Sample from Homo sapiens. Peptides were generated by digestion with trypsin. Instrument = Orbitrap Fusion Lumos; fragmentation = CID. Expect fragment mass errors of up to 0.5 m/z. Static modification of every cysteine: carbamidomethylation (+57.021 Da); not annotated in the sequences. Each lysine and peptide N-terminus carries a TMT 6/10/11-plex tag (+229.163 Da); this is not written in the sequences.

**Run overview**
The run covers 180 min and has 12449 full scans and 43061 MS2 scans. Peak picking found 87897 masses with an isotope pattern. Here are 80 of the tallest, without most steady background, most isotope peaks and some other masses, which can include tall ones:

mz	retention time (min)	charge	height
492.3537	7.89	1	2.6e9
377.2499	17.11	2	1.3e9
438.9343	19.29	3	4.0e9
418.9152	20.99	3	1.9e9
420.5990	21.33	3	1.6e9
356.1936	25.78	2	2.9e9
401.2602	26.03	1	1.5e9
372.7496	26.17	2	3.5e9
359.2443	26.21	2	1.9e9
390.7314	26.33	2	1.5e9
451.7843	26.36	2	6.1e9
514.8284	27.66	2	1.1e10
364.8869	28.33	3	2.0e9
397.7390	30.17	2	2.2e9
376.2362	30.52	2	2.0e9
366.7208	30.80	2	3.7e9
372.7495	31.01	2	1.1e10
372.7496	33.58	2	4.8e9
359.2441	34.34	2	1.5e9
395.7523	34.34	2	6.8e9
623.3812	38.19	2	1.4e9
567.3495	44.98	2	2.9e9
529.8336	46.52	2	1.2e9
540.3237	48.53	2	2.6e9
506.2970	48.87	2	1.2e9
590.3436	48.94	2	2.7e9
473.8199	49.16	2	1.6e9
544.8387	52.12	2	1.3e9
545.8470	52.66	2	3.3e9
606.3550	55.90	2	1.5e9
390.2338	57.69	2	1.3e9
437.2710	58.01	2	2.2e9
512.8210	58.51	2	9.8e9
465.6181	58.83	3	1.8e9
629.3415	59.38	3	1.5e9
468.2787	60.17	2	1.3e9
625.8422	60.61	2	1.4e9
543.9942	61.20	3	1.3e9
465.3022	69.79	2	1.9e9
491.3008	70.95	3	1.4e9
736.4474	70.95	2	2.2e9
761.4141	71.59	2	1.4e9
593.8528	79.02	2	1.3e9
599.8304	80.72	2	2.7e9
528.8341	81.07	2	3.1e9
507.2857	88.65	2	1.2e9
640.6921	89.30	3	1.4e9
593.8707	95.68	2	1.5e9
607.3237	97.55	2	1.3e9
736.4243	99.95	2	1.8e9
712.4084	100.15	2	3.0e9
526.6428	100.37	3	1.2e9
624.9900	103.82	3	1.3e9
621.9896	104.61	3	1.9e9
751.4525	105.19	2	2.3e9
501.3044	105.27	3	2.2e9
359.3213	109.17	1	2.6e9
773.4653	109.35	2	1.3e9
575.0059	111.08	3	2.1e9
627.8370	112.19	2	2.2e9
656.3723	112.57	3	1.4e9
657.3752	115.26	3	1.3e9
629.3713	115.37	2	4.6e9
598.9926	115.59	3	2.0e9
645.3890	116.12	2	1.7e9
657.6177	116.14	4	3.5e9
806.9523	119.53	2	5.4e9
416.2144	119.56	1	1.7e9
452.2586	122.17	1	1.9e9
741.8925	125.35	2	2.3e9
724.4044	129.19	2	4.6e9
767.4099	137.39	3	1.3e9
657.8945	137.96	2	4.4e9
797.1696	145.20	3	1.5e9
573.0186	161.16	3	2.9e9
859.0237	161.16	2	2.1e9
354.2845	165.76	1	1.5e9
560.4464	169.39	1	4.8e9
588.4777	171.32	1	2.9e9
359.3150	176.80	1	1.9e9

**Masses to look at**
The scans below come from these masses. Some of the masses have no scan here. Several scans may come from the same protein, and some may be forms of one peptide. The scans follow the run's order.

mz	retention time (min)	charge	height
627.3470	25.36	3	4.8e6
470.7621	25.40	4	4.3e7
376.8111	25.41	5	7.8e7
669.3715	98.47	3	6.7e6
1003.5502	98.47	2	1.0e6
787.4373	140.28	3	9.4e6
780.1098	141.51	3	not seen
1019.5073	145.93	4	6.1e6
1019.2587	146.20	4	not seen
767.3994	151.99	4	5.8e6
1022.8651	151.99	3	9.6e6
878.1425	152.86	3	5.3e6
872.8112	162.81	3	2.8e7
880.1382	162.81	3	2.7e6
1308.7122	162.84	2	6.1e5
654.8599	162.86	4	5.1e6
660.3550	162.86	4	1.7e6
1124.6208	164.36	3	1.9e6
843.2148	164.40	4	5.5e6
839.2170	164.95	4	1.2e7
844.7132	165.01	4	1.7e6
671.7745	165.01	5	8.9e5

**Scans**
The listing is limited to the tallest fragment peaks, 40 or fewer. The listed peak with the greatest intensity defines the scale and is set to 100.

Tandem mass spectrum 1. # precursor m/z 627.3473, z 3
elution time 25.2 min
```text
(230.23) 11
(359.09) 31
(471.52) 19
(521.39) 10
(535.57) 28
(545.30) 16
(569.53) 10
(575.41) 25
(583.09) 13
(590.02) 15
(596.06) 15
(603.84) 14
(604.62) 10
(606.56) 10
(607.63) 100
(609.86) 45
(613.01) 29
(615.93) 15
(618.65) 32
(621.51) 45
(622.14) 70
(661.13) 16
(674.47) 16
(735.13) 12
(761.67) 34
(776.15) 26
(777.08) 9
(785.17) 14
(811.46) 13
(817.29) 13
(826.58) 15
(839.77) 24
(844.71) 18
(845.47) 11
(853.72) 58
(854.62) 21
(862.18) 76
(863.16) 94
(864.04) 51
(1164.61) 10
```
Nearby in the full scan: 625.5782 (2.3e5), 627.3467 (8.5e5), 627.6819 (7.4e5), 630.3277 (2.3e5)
Possible identities:
* EKPQQHNFTHR, 99%
Peak identities: 674.47 y5+, 811.46 y6+ +H, 1164.61 y9+ +PQQ, 583.09 y9++, 761.67 y10++ +K, 471.52 b4++, 535.57 b5++ +Q, 603.84 b6++ +H, 661.13 b7++ +N, 785.17 b9++ +FT, 853.72 b10++ +H, 569.53 b10+++, 776.15 b9-H2O++, 844.71 b10-H2O++, 359.09 b1+ or b2++, 621.51 p-H2O+++

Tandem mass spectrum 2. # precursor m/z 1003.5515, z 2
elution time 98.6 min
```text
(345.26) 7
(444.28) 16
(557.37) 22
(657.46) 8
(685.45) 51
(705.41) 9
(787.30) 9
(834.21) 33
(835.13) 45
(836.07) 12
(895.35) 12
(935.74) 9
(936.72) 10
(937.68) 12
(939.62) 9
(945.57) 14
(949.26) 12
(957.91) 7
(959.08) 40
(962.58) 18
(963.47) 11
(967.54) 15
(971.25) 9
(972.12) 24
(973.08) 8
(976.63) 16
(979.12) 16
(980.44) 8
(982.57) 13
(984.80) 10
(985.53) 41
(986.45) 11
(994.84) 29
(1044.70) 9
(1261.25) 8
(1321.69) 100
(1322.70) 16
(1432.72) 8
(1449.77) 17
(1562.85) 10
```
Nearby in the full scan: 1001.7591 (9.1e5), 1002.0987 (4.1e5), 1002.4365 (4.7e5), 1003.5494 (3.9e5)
Possible identities:
* DVLQPYVQESQNK, 99%
Peak identities: 705.41 y4+, 962.58 y6+ +QE, 1321.69 y9+ +PYV, 1449.77 y10+ +Q, 1562.85 y11+ +L, 345.26 b1+ +D, 444.28 b2+ +V, 557.37 b3+ +L, 685.45 b4+ +Q, 945.57 b6+ +PY, 1044.70 b7+ +V, 1432.72 y10-NH3+, 657.46 a4+, 994.84 p-H2O++, 963.47 y6+ 13C, 1322.70 y9+ 13C

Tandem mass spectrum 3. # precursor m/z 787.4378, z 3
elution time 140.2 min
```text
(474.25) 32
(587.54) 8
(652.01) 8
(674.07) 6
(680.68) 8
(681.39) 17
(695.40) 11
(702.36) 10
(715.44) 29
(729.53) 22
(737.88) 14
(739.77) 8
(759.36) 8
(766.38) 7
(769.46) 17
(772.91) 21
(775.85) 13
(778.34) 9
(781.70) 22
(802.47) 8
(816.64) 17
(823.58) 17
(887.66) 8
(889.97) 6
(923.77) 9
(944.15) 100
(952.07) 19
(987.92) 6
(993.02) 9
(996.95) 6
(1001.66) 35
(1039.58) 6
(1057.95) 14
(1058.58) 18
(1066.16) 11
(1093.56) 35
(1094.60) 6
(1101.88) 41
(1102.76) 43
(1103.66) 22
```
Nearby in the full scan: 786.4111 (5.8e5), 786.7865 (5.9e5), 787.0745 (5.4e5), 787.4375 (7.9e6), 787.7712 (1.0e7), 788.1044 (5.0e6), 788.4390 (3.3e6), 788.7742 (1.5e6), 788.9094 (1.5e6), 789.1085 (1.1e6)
Possible identities:
* EDLQPVQIQSLETLGVLAR, carrying a sodium ion in place of a proton (+21.982 Da) at an undetermined site, 40%
* another sequence or form, 60%
Peak identities: 729.53 y7+, 823.58 y15++, 887.66 y16++ +Q, 944.15 y17++ +L, 474.25 b2+ +ED, 587.54 b3+ +L, 715.44 b4+ +Q, 1039.58 b7+ +PVQ, 816.64 b12++, 923.77 b14++ +TL, 952.07 b15++ +G, 1058.58 b17++ +VL, 1093.56 b18++ +A, 1001.66 y18++ or b16++, 781.70 p-H2O+++

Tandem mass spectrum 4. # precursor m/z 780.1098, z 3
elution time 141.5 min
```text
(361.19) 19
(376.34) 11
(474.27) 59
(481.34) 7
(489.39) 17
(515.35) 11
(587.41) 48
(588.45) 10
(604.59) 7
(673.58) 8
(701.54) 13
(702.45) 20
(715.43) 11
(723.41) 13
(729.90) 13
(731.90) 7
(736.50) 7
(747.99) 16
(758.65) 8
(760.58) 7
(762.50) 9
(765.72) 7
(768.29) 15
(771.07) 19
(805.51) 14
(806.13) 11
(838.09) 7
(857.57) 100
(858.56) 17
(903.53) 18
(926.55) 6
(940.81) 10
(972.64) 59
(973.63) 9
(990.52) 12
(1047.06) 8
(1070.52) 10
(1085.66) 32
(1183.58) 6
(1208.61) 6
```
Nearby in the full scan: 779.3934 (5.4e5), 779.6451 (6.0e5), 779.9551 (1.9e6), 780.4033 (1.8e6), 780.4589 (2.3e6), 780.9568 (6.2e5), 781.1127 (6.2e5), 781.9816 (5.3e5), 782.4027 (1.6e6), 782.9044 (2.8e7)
Possible identities:
* EDLQPVQIQSLETLGVLAR, 90%
Peak identities: 515.35 y5+, 858.56 y8+ +ETL, 474.27 b2+ +ED, 587.41 b3+ +L, 715.43 b4+ +Q, 805.51 b12++, 1047.06 b17++, 731.90 b11-H2O++, 903.53 b14-H2O++, 990.52 y18++ or b16++, 588.45 b3+ 13C

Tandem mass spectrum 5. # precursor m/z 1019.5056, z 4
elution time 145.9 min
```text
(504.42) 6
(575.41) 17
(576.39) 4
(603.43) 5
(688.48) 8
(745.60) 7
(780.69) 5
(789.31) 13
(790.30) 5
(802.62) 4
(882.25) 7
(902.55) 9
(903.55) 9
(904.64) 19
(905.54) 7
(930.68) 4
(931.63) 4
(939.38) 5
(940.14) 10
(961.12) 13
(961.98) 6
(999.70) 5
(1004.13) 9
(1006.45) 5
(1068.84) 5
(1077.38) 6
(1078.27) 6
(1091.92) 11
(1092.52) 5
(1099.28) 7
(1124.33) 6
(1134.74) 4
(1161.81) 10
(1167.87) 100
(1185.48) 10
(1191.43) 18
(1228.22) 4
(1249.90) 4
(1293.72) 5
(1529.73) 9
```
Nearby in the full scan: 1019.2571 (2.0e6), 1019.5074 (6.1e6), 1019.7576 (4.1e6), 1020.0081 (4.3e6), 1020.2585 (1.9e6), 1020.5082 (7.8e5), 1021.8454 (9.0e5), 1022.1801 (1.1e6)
Possible identities:
* EIMWINDCEEEELLYDWSDKNTNIAQK picked at isotope +1, 80%
* EIMWIN(+0.98)DCEEEELLYDWSDKNTNIAQK, 5%
* another sequence or form, 15%
Peak identities, taking the likeliest candidate: 504.42 y2+ +QK, 575.41 y3+ +A, 688.48 y4+ +I, 802.62 y5+ +N, 903.55 y6+ +T, 745.60 y9++ +DKN, 882.25 y11++ +WS, 603.43 b3+ +EIM, 902.55 b5+ +WI, 904.64 b12++, 961.12 b13++ +L, 1099.28 b15++ +LY, 999.70 y7-H2O+, 789.31 b4+ or y10++, 576.39 y3+ 13C

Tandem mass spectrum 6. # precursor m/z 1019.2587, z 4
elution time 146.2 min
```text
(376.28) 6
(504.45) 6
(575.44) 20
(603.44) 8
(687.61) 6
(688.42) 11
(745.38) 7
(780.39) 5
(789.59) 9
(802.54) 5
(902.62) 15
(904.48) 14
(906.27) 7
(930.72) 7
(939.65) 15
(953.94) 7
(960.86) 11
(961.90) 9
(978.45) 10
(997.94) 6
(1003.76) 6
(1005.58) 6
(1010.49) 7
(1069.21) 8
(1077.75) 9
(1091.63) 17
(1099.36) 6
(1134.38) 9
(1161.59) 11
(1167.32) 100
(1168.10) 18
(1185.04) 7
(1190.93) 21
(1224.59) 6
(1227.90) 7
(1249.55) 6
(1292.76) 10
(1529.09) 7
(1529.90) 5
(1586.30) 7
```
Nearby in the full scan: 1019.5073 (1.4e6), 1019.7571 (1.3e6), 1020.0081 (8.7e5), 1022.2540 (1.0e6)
Possible identities:
* EIMWINDCEEEELLYDWSDKNTNIAQK, 99%
Peak identities: 376.28 y1+ +K, 504.45 y2+ +Q, 575.44 y3+ +A, 688.42 y4+ +I, 802.54 y5+ +N, 939.65 y12++, 1077.75 y14++ +LY, 1134.38 y15++ +L, 603.44 b3+ +EIM, 789.59 b4+ +W, 902.62 b5+ +I, 904.48 b12++, 960.86 b13++ +L, 1099.36 b15++ +LY, 1249.55 b17++ +DW, 1586.30 b21++, 1167.32 b24+++ +TNI

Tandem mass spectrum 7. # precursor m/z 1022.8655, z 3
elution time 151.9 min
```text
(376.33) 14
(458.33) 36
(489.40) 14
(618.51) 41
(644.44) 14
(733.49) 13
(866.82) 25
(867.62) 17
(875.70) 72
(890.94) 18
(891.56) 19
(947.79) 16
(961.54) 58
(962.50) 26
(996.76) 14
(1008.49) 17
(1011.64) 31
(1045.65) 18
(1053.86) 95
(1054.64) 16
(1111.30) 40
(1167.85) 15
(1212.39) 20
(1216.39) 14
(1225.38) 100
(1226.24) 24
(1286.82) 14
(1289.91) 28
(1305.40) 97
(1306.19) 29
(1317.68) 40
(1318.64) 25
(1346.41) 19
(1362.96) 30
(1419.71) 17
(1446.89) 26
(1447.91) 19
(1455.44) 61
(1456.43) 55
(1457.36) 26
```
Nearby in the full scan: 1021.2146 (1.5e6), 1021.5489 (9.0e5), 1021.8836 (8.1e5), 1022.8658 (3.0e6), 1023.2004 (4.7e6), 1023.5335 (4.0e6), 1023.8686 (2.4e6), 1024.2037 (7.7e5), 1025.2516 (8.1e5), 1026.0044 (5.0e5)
Possible identities:
* LDGETTDLQDQIAELQAQIDELK with a sodium ion in place of a proton (+21.982 Da) (unlocalised), 90%
Peak identities: 376.33 y1+ +K, 489.40 y2+ +L, 618.51 y3+ +E, 733.49 y4+ +D, 1045.65 y7+ +AQI, 1286.82 y9+ +LQ, 875.70 y13++, 1053.86 y16++ +LQD, 1212.39 y19++ +TTD, 1305.40 y21++ +GE, 1362.96 y22++ +D, 458.33 b2+ +LD, 644.44 b4+ +GE, 961.54 b7+ +TTD, 1317.68 b10+ +LQD, 890.94 b14++, 947.79 b15++ +L, 1011.64 b16++ +Q, 1167.85 b19++ +AQI, 1225.38 b20++ +D, 1289.91 b21++ +E, 1346.41 b22++ +L, 1419.71 y10-H2O+, 1216.39 b20-H2O++, 1111.30 y17++ or b18++, 962.50 b7+ 13C, 1318.64 b10+ 13C

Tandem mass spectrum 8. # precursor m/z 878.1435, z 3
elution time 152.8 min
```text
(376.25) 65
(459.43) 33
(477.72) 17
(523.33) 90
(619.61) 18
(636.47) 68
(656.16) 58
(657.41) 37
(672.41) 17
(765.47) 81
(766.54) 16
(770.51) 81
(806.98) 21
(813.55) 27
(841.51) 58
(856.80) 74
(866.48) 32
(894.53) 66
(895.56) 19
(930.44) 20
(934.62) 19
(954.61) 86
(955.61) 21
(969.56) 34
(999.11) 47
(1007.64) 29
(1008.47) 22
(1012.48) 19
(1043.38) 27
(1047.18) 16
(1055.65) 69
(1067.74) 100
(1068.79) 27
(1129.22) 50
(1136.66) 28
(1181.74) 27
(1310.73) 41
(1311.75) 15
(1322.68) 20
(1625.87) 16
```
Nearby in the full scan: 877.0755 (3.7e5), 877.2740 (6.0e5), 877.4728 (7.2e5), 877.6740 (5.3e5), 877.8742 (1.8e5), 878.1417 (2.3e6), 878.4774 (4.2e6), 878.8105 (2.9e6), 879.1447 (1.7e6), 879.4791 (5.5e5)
Possible identities:
* NEALIALLNEGEELEELM(+15.99)K, 99%
Peak identities: 376.25 y1+ +K, 523.33 y2+ +M(+15.99), 636.47 y3+ +L, 765.47 y4+ +E, 894.53 y5+ +E, 1007.64 y6+ +L, 1136.66 y7+ +E, 1322.68 y9+ +GE, 770.51 b5+, 841.51 b6+ +A, 954.61 b7+ +L, 1067.74 b8+ +L, 1181.74 b9+ +N, 1310.73 b10+ +E, 656.16 b10++, 1625.87 b13+ +GEE, 934.62 b15++ +LE, 999.11 b16++ +E, 1055.65 b17++ +L, 1129.22 b18++ +M(+15.99), 813.55 b13++ or a6+, 766.54 y4+ 13C, 895.56 y5+ 13C, 955.61 b7+ 13C, 1008.47 y6+ 13C, 1068.79 b8+ 13C, 1311.75 b10+ 13C

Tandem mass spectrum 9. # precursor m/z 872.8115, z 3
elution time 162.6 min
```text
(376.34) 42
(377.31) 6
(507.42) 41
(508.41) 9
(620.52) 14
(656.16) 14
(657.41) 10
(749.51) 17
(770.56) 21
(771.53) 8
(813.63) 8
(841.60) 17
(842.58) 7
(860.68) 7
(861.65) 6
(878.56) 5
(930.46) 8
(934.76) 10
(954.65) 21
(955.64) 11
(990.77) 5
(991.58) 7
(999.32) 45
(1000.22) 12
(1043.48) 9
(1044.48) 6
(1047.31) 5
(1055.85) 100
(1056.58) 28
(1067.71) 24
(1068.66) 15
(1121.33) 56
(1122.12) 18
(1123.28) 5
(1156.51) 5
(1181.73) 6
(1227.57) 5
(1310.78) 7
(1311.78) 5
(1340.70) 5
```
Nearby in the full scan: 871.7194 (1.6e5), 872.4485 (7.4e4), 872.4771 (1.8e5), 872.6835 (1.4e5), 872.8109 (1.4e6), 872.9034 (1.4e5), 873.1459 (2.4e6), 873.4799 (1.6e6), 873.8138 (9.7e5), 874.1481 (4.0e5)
Compared with scan 8, this peptide measures about 16.00 Da lighter. The peaks in common include scan 8's b8+, b9+, b10+, b10++, b15++, b16++, b17++ and y1+. Shifted by that mass, divided by the ion's charge: that scan's b18++ to 1121.33, y2+ to 507.42, y3+ to 620.52, y4+ to 749.51, y5+ to 878.56.
Possible identities:
* NEALIALLNEGEELEELMK, 99%
Peak identities: 376.34 y1+ +K, 507.42 y2+ +M, 620.52 y3+ +L, 749.51 y4+ +E, 878.56 y5+ +E, 991.58 y6+ +L, 657.41 b4+, 770.56 b5+ +I, 841.60 b6+ +A, 954.65 b7+ +L, 1067.71 b8+ +L, 1181.73 b9+ +N, 1310.78 b10+ +E, 656.16 b10++, 813.63 b13++ +GEE, 934.76 b15++ +LE, 999.32 b16++ +E, 1055.85 b17++ +L, 1121.33 b18++ +M, 860.68 y5-H2O+, 377.31 y1+ 13C, 508.41 y2+ 13C, 771.53 b5+ 13C, 842.58 b6+ 13C, 955.64 b7+ 13C, 1068.66 b8+ 13C, 1311.78 b10+ 13C

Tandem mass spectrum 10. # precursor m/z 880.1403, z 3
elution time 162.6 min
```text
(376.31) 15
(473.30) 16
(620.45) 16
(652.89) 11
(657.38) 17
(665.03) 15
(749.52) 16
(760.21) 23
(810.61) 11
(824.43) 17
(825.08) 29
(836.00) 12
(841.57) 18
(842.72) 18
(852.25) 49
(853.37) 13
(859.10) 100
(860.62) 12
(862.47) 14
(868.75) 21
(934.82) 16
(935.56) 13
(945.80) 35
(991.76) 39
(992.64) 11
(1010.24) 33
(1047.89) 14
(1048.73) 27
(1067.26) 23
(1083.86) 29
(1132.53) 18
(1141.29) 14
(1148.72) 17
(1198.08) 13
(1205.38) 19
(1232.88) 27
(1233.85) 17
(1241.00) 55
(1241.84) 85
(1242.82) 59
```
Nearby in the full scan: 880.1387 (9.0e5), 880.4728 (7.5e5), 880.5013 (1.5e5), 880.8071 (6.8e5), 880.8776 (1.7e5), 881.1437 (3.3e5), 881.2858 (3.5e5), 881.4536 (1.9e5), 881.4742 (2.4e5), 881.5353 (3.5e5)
Relative to scan 9, this peptide measures about 21.99 Da heavier. Recurring here: scan 9's b4+, b6+, y1+, y3+ and y4+. Moved by the same mass, divided by the ion's charge: scan 9's b15++ to 945.80, b16++ to 1010.24, b18++ to 1132.53.
Possible identities:
* NEALIALLNEGEELEELMK and a sodium ion in place of a proton (+21.982 Da), position not fixed by the fragments, 90%
Peak identities: 376.31 y1+ +K, 620.45 y3+ +LM, 749.52 y4+ +E, 665.03 y9++, 1083.86 y17++, 473.30 b2+ +NE, 657.38 b4+ +AL, 841.57 b6+ +IA, 760.21 b12++, 945.80 b15++ +ELE, 1010.24 b16++ +E, 1132.53 b18++ +LM, 860.62 y5-H2O+, 824.43 b13++ or b6-NH3+, 991.76 y15++ or y6+

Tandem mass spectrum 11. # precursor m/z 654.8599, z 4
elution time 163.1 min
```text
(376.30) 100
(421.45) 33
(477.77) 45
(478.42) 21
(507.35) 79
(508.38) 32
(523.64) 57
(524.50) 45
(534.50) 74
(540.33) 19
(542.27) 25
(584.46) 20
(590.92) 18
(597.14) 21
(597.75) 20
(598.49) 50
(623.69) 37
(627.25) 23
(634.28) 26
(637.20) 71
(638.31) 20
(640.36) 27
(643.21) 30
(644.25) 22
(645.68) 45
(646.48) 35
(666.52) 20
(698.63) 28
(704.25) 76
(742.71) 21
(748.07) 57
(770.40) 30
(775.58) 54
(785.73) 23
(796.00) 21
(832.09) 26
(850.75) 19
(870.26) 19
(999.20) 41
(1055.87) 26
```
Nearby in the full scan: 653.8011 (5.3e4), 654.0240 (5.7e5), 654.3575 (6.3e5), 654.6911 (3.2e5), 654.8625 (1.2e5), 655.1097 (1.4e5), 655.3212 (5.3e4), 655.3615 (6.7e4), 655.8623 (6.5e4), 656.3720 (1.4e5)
The same neutral mass as scan 9, in a different charge state. The peaks in common include that scan's b5+, b16++, b17++, y1+ and y2+.
Possible identities:
* NEALIALLNEGEELEELMK, 90%
Peak identities: 376.30 y1+ +K, 507.35 y2+ +M, 775.58 y11++, 832.09 y12++ +L, 770.40 b5+, 870.26 b14++, 999.20 b16++ +EE, 1055.87 b17++ +L, 640.36 b4-NH3+, 508.38 y2+ 13C

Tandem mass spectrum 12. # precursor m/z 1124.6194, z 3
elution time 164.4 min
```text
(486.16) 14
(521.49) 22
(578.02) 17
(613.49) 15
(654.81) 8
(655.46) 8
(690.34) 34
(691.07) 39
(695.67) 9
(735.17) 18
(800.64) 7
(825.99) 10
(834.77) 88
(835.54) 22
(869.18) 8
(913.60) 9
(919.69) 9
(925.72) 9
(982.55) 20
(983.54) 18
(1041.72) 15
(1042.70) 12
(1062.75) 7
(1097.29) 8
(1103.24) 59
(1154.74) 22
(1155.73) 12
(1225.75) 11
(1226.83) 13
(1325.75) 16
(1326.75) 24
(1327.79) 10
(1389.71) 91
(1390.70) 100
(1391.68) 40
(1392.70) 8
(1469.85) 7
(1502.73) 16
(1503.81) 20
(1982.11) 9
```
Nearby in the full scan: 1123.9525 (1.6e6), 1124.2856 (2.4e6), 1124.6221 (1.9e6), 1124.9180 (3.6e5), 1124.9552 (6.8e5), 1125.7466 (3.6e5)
Possible identities:
* ELAVSALGAIATAAQASLLPYFPAIM(+15.99)EHLR picked at isotope +2, 85%
* another sequence or form, 15%
Peak identities: 982.55 y8+, 1389.71 y11+ +PYF, 695.67 y11++, 1502.73 y12+ +L, 800.64 b6+, 913.60 b7+ +L, 1041.72 b9+ +GA, 521.49 b9++, 1154.74 b10+ +I, 578.02 b10++, 1225.75 b11+ +A, 613.49 b11++, 1326.75 b12+ +T, 735.17 b14++ +AA, 834.77 b16++ +QA, 869.18 b17-H2O++, 925.72 b18-H2O++, 1042.70 b9+ 13C, 1155.73 b10+ 13C, 1327.79 b12+ 13C

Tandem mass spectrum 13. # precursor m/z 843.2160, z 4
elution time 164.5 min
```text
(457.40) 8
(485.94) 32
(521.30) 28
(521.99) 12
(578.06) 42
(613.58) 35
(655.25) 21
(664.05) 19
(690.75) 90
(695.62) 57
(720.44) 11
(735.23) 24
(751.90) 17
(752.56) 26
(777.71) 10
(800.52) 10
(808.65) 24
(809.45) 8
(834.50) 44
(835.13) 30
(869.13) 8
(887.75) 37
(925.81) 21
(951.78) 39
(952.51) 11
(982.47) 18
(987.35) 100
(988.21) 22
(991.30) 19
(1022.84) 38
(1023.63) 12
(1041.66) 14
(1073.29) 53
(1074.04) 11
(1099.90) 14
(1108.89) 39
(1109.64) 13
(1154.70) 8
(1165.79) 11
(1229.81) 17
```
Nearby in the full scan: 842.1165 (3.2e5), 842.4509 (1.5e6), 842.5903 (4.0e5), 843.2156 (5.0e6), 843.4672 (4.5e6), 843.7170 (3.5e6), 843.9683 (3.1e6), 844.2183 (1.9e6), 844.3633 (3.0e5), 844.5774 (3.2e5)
Possible identities:
* ELAVSALGAIATAAQASLLPYFPAIM(+15.99)EHLR, 90%
Peak identities: 982.47 y8+, 695.62 y11++ +PYF, 751.90 y12++ +L, 808.65 y13++ +L, 887.75 y15++ +AS, 951.78 y16++ +Q, 987.35 y17++ +A, 1022.84 y18++ +A, 1073.29 y19++ +T, 1108.89 y20++ +A, 800.52 b6+, 457.40 b7++ +L, 485.94 b8++ +G, 1041.66 b9+ +A, 1154.70 b10+ +I, 578.06 b10++, 613.58 b11++ +A, 664.05 b12++ +T, 834.50 b16++, 991.30 b19++ +SLL, 952.51 b8-H2O+, 869.13 b17-H2O++, 925.81 b18-H2O++

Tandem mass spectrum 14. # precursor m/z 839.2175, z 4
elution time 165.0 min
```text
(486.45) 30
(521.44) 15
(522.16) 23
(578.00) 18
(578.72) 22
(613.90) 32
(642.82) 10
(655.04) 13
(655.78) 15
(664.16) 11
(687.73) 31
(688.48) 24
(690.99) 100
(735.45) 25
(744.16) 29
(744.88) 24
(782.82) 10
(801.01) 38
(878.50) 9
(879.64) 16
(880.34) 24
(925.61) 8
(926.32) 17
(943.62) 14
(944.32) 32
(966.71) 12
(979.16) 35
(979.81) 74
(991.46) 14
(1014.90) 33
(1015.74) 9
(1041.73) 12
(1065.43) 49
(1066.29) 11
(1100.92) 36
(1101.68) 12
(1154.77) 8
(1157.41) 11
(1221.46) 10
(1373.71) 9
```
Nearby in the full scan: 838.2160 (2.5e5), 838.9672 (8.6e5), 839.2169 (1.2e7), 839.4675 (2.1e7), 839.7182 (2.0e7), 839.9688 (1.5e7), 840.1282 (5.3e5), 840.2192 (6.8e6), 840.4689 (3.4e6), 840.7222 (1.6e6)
Relative to scan 13, this peptide measures about 15.99 Da lighter. Recurring here: that scan's b9+, b10+, b10++ and b19++. Moved by the same mass, divided by the ion's charge: scan 13's y8+ to 966.71, y11++ to 687.73, y12++ to 744.16, y15++ to 879.64, y16++ to 943.62.
Possible identities:
* ELAVSALGAIATAAQASLLPYFPAIMEHLR, 90%
Peak identities: 966.71 y8+, 1373.71 y11+ +PYF, 687.73 y11++, 744.16 y12++ +L, 879.64 y15++ +ASL, 943.62 y16++ +Q, 979.16 y17++ +A, 1014.90 y18++ +A, 1065.43 y19++ +T, 1100.92 y20++ +A, 1157.41 y21++ +I, 1221.46 y23++ +GA, 1041.73 b9+, 521.44 b9++, 1154.77 b10+ +I, 578.00 b10++, 991.46 b19++, 925.61 b18-H2O++

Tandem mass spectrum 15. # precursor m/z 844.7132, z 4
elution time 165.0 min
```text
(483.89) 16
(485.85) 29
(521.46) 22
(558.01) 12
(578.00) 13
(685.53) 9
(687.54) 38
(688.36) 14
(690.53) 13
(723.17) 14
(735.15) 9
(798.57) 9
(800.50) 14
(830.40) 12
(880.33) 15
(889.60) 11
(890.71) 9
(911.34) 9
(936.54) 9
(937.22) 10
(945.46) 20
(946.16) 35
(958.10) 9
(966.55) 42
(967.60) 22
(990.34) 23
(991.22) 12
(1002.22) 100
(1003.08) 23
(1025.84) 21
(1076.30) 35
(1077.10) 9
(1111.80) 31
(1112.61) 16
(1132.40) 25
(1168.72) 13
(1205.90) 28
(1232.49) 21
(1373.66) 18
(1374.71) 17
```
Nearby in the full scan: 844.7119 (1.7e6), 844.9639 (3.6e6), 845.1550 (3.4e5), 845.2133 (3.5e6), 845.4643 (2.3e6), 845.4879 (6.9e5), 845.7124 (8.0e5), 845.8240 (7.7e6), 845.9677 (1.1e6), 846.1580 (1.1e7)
Possible identities: not identified

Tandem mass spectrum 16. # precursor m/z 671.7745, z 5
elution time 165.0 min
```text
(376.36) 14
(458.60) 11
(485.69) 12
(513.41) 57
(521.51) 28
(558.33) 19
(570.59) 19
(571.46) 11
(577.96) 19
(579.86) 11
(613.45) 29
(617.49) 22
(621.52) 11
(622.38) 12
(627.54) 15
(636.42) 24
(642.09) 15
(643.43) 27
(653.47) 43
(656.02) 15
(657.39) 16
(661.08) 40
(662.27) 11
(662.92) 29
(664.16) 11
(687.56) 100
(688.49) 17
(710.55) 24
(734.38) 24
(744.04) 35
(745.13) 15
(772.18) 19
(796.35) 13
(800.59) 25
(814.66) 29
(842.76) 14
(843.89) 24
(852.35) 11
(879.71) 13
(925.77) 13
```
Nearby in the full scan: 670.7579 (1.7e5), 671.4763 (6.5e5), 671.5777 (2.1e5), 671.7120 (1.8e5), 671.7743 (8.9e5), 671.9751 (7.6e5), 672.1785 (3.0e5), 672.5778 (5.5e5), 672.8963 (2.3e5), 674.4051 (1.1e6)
Possible identities:
* ELAVSALGAIATAAQASLLPYFPAIMEHLR picked at isotope +1, 75%
* another sequence or form, 25%
Peak identities: 687.56 y11++, 744.04 y12++ +L, 879.71 y15++ +ASL, 653.47 y17+++ +AQ, 814.66 y23+++, 800.59 b6+ or y13++, 852.35 y24+++ or y7-NH3+

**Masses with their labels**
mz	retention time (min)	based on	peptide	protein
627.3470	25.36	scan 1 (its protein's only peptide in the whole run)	EKPQQHNFTHR	TBL2 (rests on one peptide)
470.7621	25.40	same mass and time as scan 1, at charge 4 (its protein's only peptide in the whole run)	EKPQQHNFTHR	TBL2 (rests on one peptide)
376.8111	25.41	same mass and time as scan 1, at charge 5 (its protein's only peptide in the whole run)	EKPQQHNFTHR	TBL2 (rests on one peptide)
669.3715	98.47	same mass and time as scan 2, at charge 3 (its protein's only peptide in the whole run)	DVLQPYVQESQNK	STEAP3 (rests on one peptide)
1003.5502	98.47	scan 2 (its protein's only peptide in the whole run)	DVLQPYVQESQNK	STEAP3 (rests on one peptide)
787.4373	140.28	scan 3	EDLQPVQIQSLETLGVLAR with a sodium ion in place of a proton (+21.982 Da); the site is not settled (only a guess)	IPO4, if the peptide is right
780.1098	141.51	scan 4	EDLQPVQIQSLETLGVLAR	IPO4
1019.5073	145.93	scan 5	EIMWINDCEEEELLYDWSDKNTNIAQK picked at isotope +1 (modification uncertain)	DSP
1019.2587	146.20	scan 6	EIMWINDCEEEELLYDWSDKNTNIAQK	DSP
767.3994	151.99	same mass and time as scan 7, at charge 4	LDGETTDLQDQIAELQAQIDELK, carrying a sodium ion in place of a proton (+21.982 Da) at an undetermined site	MYH10
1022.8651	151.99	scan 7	LDGETTDLQDQIAELQAQIDELK with a sodium ion in place of a proton (+21.982 Da); the site is not settled	MYH10
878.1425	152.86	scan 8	NEALIALLNEGEELEELM(+15.99)K	PLS1
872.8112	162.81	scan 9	NEALIALLNEGEELEELMK	PLS1
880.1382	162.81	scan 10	NEALIALLNEGEELEELMK and a sodium ion in place of a proton (+21.982 Da), position not fixed by the fragments	PLS1
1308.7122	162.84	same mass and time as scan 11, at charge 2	NEALIALLNEGEELEELMK	PLS1
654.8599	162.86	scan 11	NEALIALLNEGEELEELMK	PLS1
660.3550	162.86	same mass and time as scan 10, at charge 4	NEALIALLNEGEELEELMK and a sodium ion in place of a proton (+21.982 Da), position not fixed by the fragments	PLS1
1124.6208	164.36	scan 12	ELAVSALGAIATAAQASLLPYFPAIM(+15.99)EHLR picked at isotope +2	IPO4
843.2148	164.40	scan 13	ELAVSALGAIATAAQASLLPYFPAIM(+15.99)EHLR	IPO4
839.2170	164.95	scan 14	ELAVSALGAIATAAQASLLPYFPAIMEHLR	IPO4
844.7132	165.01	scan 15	unknown	-
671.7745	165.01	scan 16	ELAVSALGAIATAAQASLLPYFPAIMEHLR picked at isotope +1 (uncertain)	IPO4, if the peptide is right

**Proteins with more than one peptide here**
- Scans 4, 12, 13 and 14: 2 peptides of Importin-4 (IPO4, Q8TEX9). These scans cover residues 498-527 and 535-553 of its 1081 residues. Scans 3 and 16 may belong here too.